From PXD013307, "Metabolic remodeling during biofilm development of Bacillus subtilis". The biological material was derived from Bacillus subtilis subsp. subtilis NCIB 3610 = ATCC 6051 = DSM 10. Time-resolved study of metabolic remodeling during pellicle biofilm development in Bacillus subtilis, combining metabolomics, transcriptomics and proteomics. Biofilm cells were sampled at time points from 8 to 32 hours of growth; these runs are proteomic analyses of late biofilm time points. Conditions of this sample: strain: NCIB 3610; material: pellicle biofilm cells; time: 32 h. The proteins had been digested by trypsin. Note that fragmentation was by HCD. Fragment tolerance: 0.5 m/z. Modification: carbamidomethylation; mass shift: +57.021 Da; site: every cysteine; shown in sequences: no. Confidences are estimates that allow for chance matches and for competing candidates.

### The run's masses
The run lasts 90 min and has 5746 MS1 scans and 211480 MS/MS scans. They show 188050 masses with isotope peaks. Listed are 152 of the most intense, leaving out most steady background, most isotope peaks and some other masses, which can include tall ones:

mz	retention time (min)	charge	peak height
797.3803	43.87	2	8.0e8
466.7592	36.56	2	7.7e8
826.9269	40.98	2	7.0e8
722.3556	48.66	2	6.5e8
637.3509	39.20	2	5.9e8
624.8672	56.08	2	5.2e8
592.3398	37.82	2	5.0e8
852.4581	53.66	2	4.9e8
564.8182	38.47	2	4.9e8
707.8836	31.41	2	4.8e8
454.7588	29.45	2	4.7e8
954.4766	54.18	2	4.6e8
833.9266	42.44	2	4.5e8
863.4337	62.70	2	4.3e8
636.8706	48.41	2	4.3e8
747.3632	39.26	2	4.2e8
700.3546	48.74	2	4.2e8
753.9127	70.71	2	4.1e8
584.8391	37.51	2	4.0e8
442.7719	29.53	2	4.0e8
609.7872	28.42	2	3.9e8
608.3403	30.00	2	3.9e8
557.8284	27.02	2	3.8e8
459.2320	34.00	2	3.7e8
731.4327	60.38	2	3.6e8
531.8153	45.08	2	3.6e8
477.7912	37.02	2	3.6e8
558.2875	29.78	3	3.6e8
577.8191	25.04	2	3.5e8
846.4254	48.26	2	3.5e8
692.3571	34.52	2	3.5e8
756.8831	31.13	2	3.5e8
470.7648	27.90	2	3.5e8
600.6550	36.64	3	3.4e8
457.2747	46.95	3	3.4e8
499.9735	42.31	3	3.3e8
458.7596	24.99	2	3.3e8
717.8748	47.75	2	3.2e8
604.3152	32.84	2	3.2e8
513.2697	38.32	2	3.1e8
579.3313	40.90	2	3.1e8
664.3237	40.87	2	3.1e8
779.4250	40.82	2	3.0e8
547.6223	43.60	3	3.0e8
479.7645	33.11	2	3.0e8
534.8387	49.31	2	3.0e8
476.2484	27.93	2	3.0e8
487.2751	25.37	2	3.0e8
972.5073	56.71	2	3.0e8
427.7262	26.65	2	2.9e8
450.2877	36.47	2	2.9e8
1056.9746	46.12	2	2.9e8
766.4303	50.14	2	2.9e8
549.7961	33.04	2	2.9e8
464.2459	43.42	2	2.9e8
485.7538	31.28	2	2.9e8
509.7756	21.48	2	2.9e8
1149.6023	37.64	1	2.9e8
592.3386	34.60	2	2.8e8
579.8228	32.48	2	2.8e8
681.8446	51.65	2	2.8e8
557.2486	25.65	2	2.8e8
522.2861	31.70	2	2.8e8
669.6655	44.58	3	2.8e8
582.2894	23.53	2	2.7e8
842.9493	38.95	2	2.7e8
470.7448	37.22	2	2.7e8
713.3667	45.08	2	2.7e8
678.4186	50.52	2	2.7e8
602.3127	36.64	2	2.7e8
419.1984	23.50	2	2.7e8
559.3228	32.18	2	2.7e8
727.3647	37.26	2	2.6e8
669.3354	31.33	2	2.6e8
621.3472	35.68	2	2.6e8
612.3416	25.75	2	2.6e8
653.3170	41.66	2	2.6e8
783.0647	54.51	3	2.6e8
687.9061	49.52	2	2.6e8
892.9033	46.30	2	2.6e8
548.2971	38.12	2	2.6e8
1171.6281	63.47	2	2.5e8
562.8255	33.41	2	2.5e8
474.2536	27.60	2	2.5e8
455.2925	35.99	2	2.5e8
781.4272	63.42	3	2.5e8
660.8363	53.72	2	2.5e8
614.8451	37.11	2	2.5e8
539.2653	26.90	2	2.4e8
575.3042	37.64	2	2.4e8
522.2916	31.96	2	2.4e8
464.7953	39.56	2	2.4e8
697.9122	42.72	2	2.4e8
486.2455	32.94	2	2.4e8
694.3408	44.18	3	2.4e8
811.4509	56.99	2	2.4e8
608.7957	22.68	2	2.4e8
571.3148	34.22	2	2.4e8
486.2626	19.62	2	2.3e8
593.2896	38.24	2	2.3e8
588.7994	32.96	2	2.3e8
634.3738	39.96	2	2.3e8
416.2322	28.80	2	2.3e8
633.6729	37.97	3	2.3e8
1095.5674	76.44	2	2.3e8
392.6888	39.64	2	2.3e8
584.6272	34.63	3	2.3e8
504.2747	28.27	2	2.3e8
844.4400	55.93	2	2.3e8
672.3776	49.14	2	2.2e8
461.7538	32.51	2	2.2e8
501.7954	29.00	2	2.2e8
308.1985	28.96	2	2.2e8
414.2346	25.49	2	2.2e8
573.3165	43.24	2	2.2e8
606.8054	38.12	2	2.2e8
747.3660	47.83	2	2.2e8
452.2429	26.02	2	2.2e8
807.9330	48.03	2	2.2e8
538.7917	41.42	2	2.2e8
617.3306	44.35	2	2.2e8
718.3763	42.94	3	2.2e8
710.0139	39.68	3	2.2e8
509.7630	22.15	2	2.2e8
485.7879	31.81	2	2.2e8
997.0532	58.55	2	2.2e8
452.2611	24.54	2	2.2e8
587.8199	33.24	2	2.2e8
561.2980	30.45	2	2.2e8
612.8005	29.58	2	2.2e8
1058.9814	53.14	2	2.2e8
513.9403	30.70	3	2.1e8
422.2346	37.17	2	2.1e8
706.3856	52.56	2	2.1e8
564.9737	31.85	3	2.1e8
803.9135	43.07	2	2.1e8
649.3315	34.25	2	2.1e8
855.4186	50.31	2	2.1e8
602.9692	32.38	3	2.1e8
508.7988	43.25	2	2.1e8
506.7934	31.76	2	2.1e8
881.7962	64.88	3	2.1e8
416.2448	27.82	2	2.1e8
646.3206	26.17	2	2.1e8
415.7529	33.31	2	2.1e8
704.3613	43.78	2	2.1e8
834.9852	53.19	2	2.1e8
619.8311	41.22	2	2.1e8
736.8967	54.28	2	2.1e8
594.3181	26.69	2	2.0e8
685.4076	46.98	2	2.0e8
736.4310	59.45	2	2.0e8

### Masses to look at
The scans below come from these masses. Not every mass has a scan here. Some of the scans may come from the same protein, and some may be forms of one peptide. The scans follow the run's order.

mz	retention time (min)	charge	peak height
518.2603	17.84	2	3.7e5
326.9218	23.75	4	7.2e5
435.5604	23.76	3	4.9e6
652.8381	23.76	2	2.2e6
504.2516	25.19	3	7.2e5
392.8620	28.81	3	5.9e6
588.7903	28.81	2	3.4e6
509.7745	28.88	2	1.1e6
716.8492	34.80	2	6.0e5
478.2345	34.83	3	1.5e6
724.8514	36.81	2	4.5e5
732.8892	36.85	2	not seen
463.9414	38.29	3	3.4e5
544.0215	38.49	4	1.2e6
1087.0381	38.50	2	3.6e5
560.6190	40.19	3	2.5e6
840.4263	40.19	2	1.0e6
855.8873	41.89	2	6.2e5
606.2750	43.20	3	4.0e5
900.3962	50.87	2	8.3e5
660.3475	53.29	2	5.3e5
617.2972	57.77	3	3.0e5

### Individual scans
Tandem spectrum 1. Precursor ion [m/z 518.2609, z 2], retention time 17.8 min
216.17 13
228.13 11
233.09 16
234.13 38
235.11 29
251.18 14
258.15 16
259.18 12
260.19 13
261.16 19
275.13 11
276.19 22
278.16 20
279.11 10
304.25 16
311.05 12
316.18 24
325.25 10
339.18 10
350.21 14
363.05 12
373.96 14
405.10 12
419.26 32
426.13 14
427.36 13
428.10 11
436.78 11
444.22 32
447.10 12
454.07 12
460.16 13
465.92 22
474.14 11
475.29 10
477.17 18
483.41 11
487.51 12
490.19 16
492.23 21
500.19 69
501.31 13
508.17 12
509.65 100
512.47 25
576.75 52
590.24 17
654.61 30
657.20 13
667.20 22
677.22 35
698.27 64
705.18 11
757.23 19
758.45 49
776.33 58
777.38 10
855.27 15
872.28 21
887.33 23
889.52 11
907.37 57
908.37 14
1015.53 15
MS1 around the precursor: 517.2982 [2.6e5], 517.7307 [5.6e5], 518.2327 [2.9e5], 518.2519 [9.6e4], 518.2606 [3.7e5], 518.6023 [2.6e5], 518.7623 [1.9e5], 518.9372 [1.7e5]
Fragment annotation: 509.65 prec-H2O^2+, 776.33 y8, 907.37 y9, 276.19 y2, 872.28 b9-NH3, 477.17 y5, 590.24 y6, 258.15 y2-H2O, 908.37 y9 13C, 460.16 y5-NH3, 260.19 b2, 363.05 y3, 428.10 b4-H2O, 705.18 y7, 777.38 y8 13C
Suggested sequence: KMADLGGSEK
Posterior probability: 99%
Source protein: Uncharacterized ABC transporter ATP-binding protein YkpA (ykpA, O31716)

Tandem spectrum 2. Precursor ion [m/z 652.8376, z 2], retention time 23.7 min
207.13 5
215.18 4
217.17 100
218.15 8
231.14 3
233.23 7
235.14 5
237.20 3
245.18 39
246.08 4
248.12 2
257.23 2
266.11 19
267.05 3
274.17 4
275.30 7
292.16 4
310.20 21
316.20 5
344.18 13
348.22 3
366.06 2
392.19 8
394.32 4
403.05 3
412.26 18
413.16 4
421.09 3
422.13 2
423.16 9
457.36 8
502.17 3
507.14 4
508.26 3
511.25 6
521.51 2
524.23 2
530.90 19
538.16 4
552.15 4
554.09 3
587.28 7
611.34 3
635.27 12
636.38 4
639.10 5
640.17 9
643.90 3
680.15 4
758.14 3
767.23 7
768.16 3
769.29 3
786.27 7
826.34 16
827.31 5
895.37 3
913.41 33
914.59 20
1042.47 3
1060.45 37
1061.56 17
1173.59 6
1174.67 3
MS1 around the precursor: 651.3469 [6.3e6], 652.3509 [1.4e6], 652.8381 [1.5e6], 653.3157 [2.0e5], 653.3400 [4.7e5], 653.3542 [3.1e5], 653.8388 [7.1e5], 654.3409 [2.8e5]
Fragment annotation: 217.17 a2, 245.18 b2, 1060.45 y9, 913.41 y8, 914.59 y8 13C, 530.90 y9^2+, 412.26 y3, 1061.56 y9 13C, 826.34 y7, 640.17 y5, 457.36 y8^2+, 392.19 b3, 275.30 y2, 587.28 y10^2+, 511.25 y4, 1173.59 y10, 827.31 y7 13C, 413.16 y3 13C, 769.29 y6, 1042.47 y9-H2O, 643.90 prec-H2O^2+, 895.37 y8-H2O, 1174.67 y10 13C, 257.23 y2-H2O
Suggested sequence: MLFSGEEVHKK
Posterior probability: 99%
Source protein: Uncharacterized ABC transporter ATP-binding protein YkpA (ykpA, O31716)

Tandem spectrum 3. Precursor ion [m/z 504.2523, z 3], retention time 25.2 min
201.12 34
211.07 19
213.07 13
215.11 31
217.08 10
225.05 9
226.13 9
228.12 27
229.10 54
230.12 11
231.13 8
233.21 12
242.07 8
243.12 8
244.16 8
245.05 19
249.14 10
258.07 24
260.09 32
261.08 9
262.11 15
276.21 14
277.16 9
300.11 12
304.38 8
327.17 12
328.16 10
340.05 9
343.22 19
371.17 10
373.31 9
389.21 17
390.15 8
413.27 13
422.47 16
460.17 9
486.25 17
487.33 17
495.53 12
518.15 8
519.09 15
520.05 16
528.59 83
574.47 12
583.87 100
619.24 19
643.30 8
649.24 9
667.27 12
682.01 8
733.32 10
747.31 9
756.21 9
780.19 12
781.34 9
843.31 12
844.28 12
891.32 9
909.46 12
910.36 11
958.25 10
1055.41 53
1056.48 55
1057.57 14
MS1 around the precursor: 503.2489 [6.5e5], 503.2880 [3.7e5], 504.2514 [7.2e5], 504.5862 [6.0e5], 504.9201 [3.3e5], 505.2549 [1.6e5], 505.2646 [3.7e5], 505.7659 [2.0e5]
Fragment annotation: 528.59 y9^2+, 229.10 b2, 1055.41 y9, 201.12 a2, 260.09 y4^2+, 211.07 b2-H2O, 619.24 y5, 389.21 y3, 276.21 y2, 843.31 y7, 300.11 a3, 958.25 y8, 371.17 y3-H2O, 756.21 y6, 518.15 y4
Suggested sequence: IDVQPDSHTELEK
Posterior probability: 99%
Source protein: DNA translocase SftA (sftA, C0SP86)

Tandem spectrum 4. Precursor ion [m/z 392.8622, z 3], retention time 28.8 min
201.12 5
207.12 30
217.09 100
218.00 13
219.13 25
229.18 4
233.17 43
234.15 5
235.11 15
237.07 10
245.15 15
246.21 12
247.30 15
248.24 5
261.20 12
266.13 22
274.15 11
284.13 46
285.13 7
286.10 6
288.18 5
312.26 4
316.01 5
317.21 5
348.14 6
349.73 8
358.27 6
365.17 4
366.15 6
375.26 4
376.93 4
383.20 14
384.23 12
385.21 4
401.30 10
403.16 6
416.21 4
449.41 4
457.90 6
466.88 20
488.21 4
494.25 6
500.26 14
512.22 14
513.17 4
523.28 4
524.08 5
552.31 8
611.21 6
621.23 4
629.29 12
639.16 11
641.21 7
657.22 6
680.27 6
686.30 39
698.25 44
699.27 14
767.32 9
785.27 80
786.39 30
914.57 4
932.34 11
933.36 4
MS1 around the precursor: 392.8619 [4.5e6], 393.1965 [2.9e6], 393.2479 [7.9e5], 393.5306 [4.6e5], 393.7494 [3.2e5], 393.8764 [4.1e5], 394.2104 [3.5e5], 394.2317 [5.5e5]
Against scan 2, the neutral mass is about 128.10 Da lighter. The peaks in common include scan 2's b2. Moved by the same mass: that scan's y3 to 284.13 (y2 here), y4 to 383.20 (y3 here), y5 to 512.22 (y4 here), y6 to 641.21 (y5 here), y7 to 698.25 (y6 here).
Fragment annotation: 217.09 a2, 785.27 y7, 284.13 y2, 698.25 y6, 786.39 y7 13C, 266.13 y2-H2O, 466.88 y8^2+, 245.15 b2, 699.27 y6 13C, 512.22 y4, 383.20 y3, 932.34 y8, 767.32 y7-H2O, 349.73 y6^2+, 641.21 y5, 494.25 y4-H2O, 680.27 y6-H2O, 366.15 y3-NH3, 933.36 y8 13C, 365.17 y3-H2O, 513.17 y4 13C, 523.28 y9^2+
Suggested sequence: MLFSGEEVHK
Posterior probability: 99%
Source protein: Uncharacterized ABC transporter ATP-binding protein YkpA (ykpA, O31716)

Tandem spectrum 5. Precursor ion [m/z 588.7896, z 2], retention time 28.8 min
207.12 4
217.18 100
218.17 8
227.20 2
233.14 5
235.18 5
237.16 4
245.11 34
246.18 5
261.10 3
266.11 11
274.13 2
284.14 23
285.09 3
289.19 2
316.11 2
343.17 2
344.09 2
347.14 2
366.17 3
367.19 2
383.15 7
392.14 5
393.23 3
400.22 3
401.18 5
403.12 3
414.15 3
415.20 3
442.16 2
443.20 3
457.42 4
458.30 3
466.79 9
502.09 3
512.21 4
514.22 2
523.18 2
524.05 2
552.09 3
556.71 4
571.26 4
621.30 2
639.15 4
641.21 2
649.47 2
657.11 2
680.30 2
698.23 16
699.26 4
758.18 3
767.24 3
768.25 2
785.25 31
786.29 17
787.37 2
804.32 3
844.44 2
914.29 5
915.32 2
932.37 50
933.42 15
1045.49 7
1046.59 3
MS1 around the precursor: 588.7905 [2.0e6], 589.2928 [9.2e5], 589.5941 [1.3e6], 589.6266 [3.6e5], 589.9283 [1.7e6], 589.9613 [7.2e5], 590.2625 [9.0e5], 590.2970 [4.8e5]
The same neutral mass as scan 4, in a different charge state and at about the same time. Recurring here: that scan's y2, y3, y4, y5, y6, y7, y8 and y8^2+.
Fragment annotation: 217.18 a2, 932.37 y8, 245.11 b2, 785.25 y7, 284.14 y2, 786.29 y7 13C, 698.23 y6, 933.42 y8 13C, 266.11 y2-H2O, 466.79 y8^2+, 383.15 y3, 1045.49 y9, 392.14 b3, 914.29 y8-H2O, 512.21 y4, 699.26 y6 13C, 767.24 y7-H2O, 366.17 y3-NH3, 1046.59 y9 13C, 641.21 y5, 680.30 y6-H2O
Suggested sequence: MLFSGEEVHK
Posterior probability: 99%
Source protein: Uncharacterized ABC transporter ATP-binding protein YkpA (ykpA, O31716)

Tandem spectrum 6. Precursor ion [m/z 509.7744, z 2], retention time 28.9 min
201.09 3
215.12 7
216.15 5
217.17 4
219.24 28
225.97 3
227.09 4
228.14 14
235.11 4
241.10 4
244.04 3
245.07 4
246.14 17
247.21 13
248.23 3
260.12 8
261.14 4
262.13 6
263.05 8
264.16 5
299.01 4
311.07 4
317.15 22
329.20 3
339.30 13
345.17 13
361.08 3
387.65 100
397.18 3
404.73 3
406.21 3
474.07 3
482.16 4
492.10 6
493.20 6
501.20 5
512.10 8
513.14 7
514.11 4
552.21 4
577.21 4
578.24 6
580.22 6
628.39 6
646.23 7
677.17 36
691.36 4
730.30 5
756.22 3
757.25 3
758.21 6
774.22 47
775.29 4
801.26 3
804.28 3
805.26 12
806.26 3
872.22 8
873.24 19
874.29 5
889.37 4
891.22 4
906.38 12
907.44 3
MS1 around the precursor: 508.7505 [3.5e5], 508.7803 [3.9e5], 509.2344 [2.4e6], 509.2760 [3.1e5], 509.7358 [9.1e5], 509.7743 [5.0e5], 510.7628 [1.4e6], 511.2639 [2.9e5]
Fragment annotation: 260.12 y2, 215.12 b2, 577.21 y5, 311.07 b3-H2O, 329.20 b3, 804.28 y7
Suggested sequence: ITNLSDDIK
Posterior probability: 90%
Source protein: DNA translocase SftA (sftA, C0SP86)

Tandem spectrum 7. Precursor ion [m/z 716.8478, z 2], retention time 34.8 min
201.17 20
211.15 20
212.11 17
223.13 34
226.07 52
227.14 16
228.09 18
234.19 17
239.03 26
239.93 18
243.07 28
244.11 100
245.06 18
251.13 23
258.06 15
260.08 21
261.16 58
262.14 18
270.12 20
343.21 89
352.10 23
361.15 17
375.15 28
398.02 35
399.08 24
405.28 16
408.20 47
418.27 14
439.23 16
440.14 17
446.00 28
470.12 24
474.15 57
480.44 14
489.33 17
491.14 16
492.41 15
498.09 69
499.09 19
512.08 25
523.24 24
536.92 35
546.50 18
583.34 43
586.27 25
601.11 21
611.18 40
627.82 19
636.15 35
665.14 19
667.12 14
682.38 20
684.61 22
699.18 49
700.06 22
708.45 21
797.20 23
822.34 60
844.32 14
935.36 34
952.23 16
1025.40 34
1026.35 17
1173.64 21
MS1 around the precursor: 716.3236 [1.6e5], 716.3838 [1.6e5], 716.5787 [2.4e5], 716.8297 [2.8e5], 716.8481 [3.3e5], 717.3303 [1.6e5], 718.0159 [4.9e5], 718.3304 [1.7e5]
Fragment annotation: 343.21 b3-H2O, 498.09 b4, 822.34 y7, 261.16 y2, 408.20 y3, 611.18 b5, 536.92 y9^2+, 636.15 y5, 1025.40 b9, 935.36 y8, 243.07 y2-H2O, 470.12 a4, 523.24 y4, 797.20 b7, 1173.64 y10, 260.08 b2, 682.38 b6, 499.09 b4 13C, 361.15 b3, 1026.35 b9 13C
Suggested sequence: VCTHIADLDFNK
Posterior probability: 99%
Source protein: Uncharacterized ABC transporter ATP-binding protein YkpA (ykpA, O31716)

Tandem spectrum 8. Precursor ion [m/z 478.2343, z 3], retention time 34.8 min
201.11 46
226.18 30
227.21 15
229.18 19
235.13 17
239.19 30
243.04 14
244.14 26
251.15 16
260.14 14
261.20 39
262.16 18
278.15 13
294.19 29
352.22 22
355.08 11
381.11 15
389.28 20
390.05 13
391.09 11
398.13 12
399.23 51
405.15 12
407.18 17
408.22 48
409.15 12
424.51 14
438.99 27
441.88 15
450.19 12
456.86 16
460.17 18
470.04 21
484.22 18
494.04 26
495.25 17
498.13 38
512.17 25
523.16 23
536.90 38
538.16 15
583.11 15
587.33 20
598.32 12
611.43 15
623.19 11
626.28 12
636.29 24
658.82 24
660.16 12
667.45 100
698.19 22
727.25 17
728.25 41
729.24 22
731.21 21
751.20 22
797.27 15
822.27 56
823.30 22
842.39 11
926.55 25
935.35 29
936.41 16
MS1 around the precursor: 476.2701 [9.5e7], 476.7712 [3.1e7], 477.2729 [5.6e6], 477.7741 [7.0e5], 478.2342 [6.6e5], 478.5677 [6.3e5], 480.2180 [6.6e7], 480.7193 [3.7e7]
Same neutral mass as scan 7, at another charge and at about the same time. Shared peaks include scan 7's b7, y2, y3, y4, y5, y7, y8 and y9^2+.
Fragment annotation: 667.45 y11^2+, 822.27 y7, 399.23 b7^2+, 408.22 y3, 261.20 y2, 498.13 b4, 536.90 y9^2+, 935.35 y8, 636.29 y5, 523.16 y4, 751.20 y6, 823.30 y7 13C, 936.41 y8 13C, 797.27 b7, 260.14 b2, 409.15 y3 13C
Suggested sequence: VCTHIADLDFNK
Posterior probability: 99%
Source protein: Uncharacterized ABC transporter ATP-binding protein YkpA (ykpA, O31716)

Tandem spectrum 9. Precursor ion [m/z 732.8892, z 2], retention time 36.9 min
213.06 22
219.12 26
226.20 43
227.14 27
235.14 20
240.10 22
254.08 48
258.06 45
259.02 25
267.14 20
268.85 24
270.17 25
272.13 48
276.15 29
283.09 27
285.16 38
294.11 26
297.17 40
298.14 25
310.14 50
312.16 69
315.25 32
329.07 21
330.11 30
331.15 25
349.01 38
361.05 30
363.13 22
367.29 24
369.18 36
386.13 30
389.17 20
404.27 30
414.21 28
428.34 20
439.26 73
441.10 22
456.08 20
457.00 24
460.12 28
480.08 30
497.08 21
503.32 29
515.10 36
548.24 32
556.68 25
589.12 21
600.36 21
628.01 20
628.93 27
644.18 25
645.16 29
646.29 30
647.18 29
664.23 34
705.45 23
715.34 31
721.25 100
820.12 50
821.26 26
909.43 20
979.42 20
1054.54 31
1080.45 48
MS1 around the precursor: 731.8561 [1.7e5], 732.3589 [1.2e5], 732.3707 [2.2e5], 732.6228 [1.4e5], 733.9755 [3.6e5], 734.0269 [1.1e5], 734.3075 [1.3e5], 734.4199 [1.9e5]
Fragment annotation: -
Suggested sequence: no reliable match

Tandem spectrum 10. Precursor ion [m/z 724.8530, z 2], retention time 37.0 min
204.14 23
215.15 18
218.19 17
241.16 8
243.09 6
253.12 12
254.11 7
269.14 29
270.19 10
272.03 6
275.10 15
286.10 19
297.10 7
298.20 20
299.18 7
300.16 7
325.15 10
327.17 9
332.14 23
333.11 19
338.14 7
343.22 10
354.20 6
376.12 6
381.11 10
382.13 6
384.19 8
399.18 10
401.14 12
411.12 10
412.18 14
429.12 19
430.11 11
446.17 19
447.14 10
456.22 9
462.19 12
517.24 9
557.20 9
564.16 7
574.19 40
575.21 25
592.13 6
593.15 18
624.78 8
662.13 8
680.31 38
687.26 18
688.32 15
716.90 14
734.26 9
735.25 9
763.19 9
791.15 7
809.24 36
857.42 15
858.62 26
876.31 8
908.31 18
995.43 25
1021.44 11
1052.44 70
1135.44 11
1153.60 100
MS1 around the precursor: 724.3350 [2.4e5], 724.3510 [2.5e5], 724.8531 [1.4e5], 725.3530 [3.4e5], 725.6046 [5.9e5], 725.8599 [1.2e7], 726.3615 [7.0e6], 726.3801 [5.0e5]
Fragment annotation: 574.19 y7, 269.14 b3, 332.14 y4, 204.14 y2, 446.17 y5, 429.12 b4, 687.26 y8, 275.10 y3, 857.42 y10, 401.14 a4, 411.12 b4-H2O, 517.24 y6, 734.26 a7, 557.20 y7-NH3, 241.16 a3, 564.16 a5, 592.13 b5
Suggested sequence: PGNCYGLIGANGAGK
Posterior probability: 99%
Source protein: Uncharacterized ABC transporter ATP-binding protein YkpA (ykpA, O31716)

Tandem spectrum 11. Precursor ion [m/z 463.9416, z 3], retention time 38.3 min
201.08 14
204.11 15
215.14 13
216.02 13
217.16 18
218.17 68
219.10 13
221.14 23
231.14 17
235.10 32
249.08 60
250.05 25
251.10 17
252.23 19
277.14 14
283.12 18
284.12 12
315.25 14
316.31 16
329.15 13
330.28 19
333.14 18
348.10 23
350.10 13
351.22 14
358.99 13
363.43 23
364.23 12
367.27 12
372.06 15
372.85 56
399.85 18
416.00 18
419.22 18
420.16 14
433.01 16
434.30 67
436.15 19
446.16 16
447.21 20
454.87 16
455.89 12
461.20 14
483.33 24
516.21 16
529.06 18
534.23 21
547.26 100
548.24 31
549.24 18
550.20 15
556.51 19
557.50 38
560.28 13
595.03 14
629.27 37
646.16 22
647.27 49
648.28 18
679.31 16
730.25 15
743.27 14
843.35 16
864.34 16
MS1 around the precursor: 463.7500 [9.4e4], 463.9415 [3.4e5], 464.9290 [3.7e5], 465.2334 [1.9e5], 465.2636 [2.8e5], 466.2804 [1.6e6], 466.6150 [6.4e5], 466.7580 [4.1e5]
Fragment annotation: 547.26 y5, 218.17 y2, 434.30 y4, 372.85 b7^2+, 647.27 b6, 548.24 y5 13C, 348.10 b3, 648.28 b6 13C, 416.00 y8^2+ or y4-H2O, 333.14 y3, 231.14 b4^2+, 843.35 b8, 372.06 y7^2+, 201.08 y2-NH3, 743.27 y7, 461.20 b4, 560.28 b5
Suggested sequence: IPHLVSPVITDAK
Posterior probability: 99%
Source protein: DNA translocase SftA (sftA, C0SP86)

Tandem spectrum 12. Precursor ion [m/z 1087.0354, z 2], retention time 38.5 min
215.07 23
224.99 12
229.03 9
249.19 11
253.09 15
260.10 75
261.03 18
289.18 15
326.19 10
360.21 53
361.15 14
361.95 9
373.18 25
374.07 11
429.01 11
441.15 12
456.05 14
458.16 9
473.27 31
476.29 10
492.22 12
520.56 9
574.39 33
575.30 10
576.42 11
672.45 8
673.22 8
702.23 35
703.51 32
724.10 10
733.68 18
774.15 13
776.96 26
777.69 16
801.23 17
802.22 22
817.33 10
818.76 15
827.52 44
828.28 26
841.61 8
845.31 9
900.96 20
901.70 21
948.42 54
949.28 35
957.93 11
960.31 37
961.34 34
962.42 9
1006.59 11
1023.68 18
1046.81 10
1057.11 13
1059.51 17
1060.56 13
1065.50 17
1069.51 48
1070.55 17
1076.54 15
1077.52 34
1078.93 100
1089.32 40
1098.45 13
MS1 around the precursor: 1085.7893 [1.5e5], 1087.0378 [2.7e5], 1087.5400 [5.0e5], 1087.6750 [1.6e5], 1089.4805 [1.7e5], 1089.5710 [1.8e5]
Fragment annotation: 260.10 b3, 948.42 y8, 360.21 y3, 827.52 y14^2+, 960.31 b9, 702.23 y6, 949.28 y8 13C, 574.39 y5, 473.27 y4, 776.96 y13^2+, 373.18 b4, 900.96 y15^2+, 1059.51 y9-NH3, 1076.54 y9, 289.18 y2, 361.15 y3 13C, 1060.56 y9-NH3 13C, 492.22 a5, 817.33 a8, 575.30 y5 13C, 845.31 b8
Suggested sequence: GAMLFTSHDHQFVQTIANR
Posterior probability: 99%
Source protein: Uncharacterized ABC transporter ATP-binding protein YkpA (ykpA, O31716)

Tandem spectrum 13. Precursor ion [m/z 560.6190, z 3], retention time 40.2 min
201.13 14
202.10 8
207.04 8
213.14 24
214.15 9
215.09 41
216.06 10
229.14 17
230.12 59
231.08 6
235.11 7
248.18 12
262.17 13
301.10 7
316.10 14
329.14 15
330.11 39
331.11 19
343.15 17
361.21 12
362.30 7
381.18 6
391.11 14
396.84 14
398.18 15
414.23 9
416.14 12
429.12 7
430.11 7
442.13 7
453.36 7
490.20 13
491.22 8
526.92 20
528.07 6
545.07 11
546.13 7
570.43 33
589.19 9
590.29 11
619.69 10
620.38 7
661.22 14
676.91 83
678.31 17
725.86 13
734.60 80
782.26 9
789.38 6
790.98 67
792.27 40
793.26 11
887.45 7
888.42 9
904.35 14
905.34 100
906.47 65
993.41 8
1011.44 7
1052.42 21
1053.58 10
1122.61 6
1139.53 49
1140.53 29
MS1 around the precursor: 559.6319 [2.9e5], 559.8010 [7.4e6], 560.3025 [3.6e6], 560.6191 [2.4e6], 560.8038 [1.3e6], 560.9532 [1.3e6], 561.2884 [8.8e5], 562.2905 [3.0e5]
Fragment annotation: 905.34 y7, 676.91 y11^2+, 734.60 y12^2+, 790.98 y13^2+, 906.47 y7 13C, 1139.53 y9, 792.27 y6, 570.43 y9^2+, 1140.53 y9 13C, 213.14 b2, 1052.42 y8, 526.92 y8^2+, 661.22 y5, 391.11 y3, 396.84 y6^2+, 262.17 y2, 793.26 y6 13C, 1053.58 y8 13C, 619.69 y10^2+, 888.42 b8, 887.45 y7-H2O, 453.36 y7^2+, 442.13 b4
Suggested sequence: VLDNVSFIMNREDK
Posterior probability: 99%
Source protein: Uncharacterized ABC transporter ATP-binding protein YkpA (ykpA, O31716)

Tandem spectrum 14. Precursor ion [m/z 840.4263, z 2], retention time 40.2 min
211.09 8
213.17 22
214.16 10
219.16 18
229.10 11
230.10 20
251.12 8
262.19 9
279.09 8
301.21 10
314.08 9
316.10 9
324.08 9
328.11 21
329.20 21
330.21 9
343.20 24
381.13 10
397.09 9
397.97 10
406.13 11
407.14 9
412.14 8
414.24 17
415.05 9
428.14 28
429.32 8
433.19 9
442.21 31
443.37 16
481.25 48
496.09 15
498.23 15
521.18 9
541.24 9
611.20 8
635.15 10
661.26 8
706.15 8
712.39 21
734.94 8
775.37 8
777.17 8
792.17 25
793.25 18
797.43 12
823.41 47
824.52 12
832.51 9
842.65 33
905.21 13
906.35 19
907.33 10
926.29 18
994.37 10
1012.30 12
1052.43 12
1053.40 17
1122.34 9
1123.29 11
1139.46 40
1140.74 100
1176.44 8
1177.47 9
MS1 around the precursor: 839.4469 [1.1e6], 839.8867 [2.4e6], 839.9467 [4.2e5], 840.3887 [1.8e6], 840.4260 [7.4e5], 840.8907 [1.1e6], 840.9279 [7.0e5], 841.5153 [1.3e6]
The same neutral mass as scan 13, in a different charge state and at about the same time. Shared peaks include scan 13's b2, b4, y2, y5, y6, y7, y8 and y9.
Fragment annotation: 1139.46 y9, 442.21 b4, 792.17 y6, 213.17 b2, 328.11 b3, 414.24 a4, 905.21 y7, 1052.43 y8, 541.24 b5, 262.19 y2, 611.20 b6-NH3, 775.37 b7, 661.26 y5
Suggested sequence: VLDNVSFIMNREDK
Posterior probability: 99%
Source protein: Uncharacterized ABC transporter ATP-binding protein YkpA (ykpA, O31716)

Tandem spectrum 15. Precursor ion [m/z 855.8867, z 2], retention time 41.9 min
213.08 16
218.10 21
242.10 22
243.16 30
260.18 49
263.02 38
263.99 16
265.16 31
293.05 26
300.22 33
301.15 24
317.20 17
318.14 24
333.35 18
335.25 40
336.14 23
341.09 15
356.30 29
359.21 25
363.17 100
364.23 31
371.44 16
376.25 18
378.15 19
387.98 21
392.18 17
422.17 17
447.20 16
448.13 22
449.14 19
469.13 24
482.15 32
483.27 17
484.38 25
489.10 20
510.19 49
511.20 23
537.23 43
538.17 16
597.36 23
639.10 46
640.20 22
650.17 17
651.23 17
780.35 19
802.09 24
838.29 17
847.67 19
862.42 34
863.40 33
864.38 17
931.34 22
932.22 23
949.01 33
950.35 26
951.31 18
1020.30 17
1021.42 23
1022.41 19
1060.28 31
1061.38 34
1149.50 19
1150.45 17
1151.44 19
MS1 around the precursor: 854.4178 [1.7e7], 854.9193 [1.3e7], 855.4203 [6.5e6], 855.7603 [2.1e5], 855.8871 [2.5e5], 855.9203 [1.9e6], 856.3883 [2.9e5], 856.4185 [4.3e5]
Fragment annotation: 363.17 b3, 260.18 y2, 510.19 b4, 639.10 b5, 537.23 y8^2+, 335.25 a3, 482.15 a4, 364.23 b3 13C, 1060.28 b8, 359.21 y3, 802.09 b6, 931.34 b7, 242.10 y2-H2O, 640.20 b5 13C, 780.35 y6, 651.23 y5
Suggested sequence: (-17.03)-QNHFEYEEYEVLK
Posterior probability: 99%
Source protein: Uncharacterized ABC transporter ATP-binding protein YkpA (ykpA, O31716)

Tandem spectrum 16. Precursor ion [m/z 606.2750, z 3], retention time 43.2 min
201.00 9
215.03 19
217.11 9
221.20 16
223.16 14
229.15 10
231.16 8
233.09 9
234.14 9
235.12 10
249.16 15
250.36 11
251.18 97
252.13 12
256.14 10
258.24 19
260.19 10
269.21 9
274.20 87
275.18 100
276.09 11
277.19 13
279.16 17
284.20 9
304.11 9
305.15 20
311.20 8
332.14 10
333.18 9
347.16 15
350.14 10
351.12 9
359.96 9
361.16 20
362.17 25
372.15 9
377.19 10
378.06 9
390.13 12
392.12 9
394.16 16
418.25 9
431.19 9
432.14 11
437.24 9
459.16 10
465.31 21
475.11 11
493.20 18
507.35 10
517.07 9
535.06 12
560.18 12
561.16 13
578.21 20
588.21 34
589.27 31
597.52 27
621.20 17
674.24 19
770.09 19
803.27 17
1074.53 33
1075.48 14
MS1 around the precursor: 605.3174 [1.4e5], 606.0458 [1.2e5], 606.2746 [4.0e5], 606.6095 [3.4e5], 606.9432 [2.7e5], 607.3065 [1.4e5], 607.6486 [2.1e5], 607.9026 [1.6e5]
Fragment annotation: 275.18 y2, 674.24 y6, 803.27 y7, 347.16 b3, 560.18 y5, 260.19 b2
Suggested sequence: QMSYDEFLENADVQK
Posterior probability: 98%
Source protein: Uncharacterized ABC transporter ATP-binding protein YkpA (ykpA, O31716)

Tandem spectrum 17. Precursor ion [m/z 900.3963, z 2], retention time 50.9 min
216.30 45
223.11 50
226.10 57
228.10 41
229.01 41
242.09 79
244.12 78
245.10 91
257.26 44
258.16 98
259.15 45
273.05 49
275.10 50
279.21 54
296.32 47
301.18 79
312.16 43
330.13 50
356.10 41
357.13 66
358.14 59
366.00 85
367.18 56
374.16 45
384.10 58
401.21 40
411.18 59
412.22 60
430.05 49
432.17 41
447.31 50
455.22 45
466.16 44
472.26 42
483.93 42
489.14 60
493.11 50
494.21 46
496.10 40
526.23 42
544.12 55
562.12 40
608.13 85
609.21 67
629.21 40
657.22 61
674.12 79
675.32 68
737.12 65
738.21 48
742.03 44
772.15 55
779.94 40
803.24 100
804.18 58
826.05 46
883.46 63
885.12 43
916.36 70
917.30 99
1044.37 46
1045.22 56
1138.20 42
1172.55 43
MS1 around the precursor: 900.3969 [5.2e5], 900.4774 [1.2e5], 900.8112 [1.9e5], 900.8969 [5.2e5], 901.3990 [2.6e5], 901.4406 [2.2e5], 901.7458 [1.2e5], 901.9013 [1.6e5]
Against scan 16, the neutral mass is about 17.03 Da lighter. Shared peaks include scan 16's y2, y6 and y7. Moved by the same mass: that scan's b3 to 330.13.
Fragment annotation: 803.24 y7, 608.13 b5, 674.12 y6, 916.36 y8, 737.12 b6, 489.14 y4, 804.18 y7 13C, 493.11 b4, 330.13 b3, 275.10 y2, 374.16 y3, 356.10 y3-H2O
Suggested sequence: (-17.03)-QMSYDEFLENADVQK
Posterior probability: 99%
Source protein: Uncharacterized ABC transporter ATP-binding protein YkpA (ykpA, O31716)

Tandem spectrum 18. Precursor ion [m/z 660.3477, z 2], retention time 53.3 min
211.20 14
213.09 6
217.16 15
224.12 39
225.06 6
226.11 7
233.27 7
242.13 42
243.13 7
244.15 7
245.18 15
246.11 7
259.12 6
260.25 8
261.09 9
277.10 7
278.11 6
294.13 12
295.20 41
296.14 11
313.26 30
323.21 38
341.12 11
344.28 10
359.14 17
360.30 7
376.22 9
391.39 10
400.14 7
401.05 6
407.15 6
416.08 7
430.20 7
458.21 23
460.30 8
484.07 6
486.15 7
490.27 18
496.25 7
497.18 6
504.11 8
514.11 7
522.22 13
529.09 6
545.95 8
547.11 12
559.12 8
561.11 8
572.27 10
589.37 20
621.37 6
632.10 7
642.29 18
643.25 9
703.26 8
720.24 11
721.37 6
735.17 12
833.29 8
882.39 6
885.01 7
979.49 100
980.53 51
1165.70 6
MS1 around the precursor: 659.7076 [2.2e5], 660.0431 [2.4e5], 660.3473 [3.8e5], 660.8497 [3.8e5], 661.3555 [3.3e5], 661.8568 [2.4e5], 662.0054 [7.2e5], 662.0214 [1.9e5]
Fragment annotation: 979.49 y8, 980.53 y8 13C, 242.13 b3 or y2-H2O, 224.12 b3-H2O, 323.21 b4-H2O, 490.27 y8^2+, 522.22 y4, 341.12 b4, 391.39 y3, 260.25 y2, 882.39 y7, 1165.70 y10, 621.37 y5
Suggested sequence: GPSVPFNVMMLK
Posterior probability: 99%
Source protein: DNA translocase SftA (sftA, C0SP86)

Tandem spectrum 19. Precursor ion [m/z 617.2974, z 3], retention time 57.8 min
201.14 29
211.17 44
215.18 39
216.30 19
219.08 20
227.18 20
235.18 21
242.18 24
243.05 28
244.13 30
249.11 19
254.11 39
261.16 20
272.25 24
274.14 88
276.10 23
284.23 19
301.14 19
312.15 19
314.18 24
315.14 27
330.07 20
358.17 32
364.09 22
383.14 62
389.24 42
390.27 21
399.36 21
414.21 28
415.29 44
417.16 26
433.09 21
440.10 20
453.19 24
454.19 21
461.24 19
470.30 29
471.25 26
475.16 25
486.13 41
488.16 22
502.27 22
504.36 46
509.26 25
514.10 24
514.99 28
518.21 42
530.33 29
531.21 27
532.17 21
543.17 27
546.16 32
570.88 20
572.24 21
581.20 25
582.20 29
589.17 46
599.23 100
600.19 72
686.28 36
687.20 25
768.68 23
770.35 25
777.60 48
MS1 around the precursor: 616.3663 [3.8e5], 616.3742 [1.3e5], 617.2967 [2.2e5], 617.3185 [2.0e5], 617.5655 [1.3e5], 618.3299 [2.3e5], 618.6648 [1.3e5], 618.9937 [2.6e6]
Fragment annotation: -
Suggested sequence: not identified

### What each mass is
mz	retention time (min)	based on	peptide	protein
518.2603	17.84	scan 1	KMADLGGSEK	ykpA
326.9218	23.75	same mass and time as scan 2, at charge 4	MLFSGEEVHKK	ykpA
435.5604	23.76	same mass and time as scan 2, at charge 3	MLFSGEEVHKK	ykpA
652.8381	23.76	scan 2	MLFSGEEVHKK	ykpA
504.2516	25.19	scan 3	IDVQPDSHTELEK	sftA
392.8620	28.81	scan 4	MLFSGEEVHK	ykpA
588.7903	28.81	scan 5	MLFSGEEVHK	ykpA
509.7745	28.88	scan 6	ITNLSDDIK	sftA
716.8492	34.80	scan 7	VCTHIADLDFNK	ykpA
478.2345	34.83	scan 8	VCTHIADLDFNK	ykpA
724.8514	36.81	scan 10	PGNCYGLIGANGAGK	ykpA
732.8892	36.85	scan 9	unassigned	-
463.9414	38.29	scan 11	IPHLVSPVITDAK	sftA
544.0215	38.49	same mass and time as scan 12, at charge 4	GAMLFTSHDHQFVQTIANR	ykpA
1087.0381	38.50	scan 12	GAMLFTSHDHQFVQTIANR	ykpA
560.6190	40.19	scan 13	VLDNVSFIMNREDK	ykpA
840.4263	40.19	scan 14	VLDNVSFIMNREDK	ykpA
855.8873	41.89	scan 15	(-17.03)-QNHFEYEEYEVLK	ykpA
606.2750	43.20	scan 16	QMSYDEFLENADVQK	ykpA
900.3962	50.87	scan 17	(-17.03)-QMSYDEFLENADVQK	ykpA
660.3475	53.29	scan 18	GPSVPFNVMMLK	sftA
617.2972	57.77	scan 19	unassigned	-

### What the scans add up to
- Scans 1, 2, 4, 5, 7, 8, 10, 12, 13, 14, 15, 16 and 17: 9 peptides of Uncharacterized ABC transporter ATP-binding protein YkpA (ykpA, O31716). These scans cover residues 26-40, 71-83, 152-161, 218-229, 334-347, 426-436, 487-505 and 518-532 of its 540 residues.
- Scans 3, 6, 11 and 18: 4 peptides of DNA translocase SftA (sftA, C0SP86). These scans cover residues 395-407, 460-471, 554-562 and 683-695 of its 952 residues.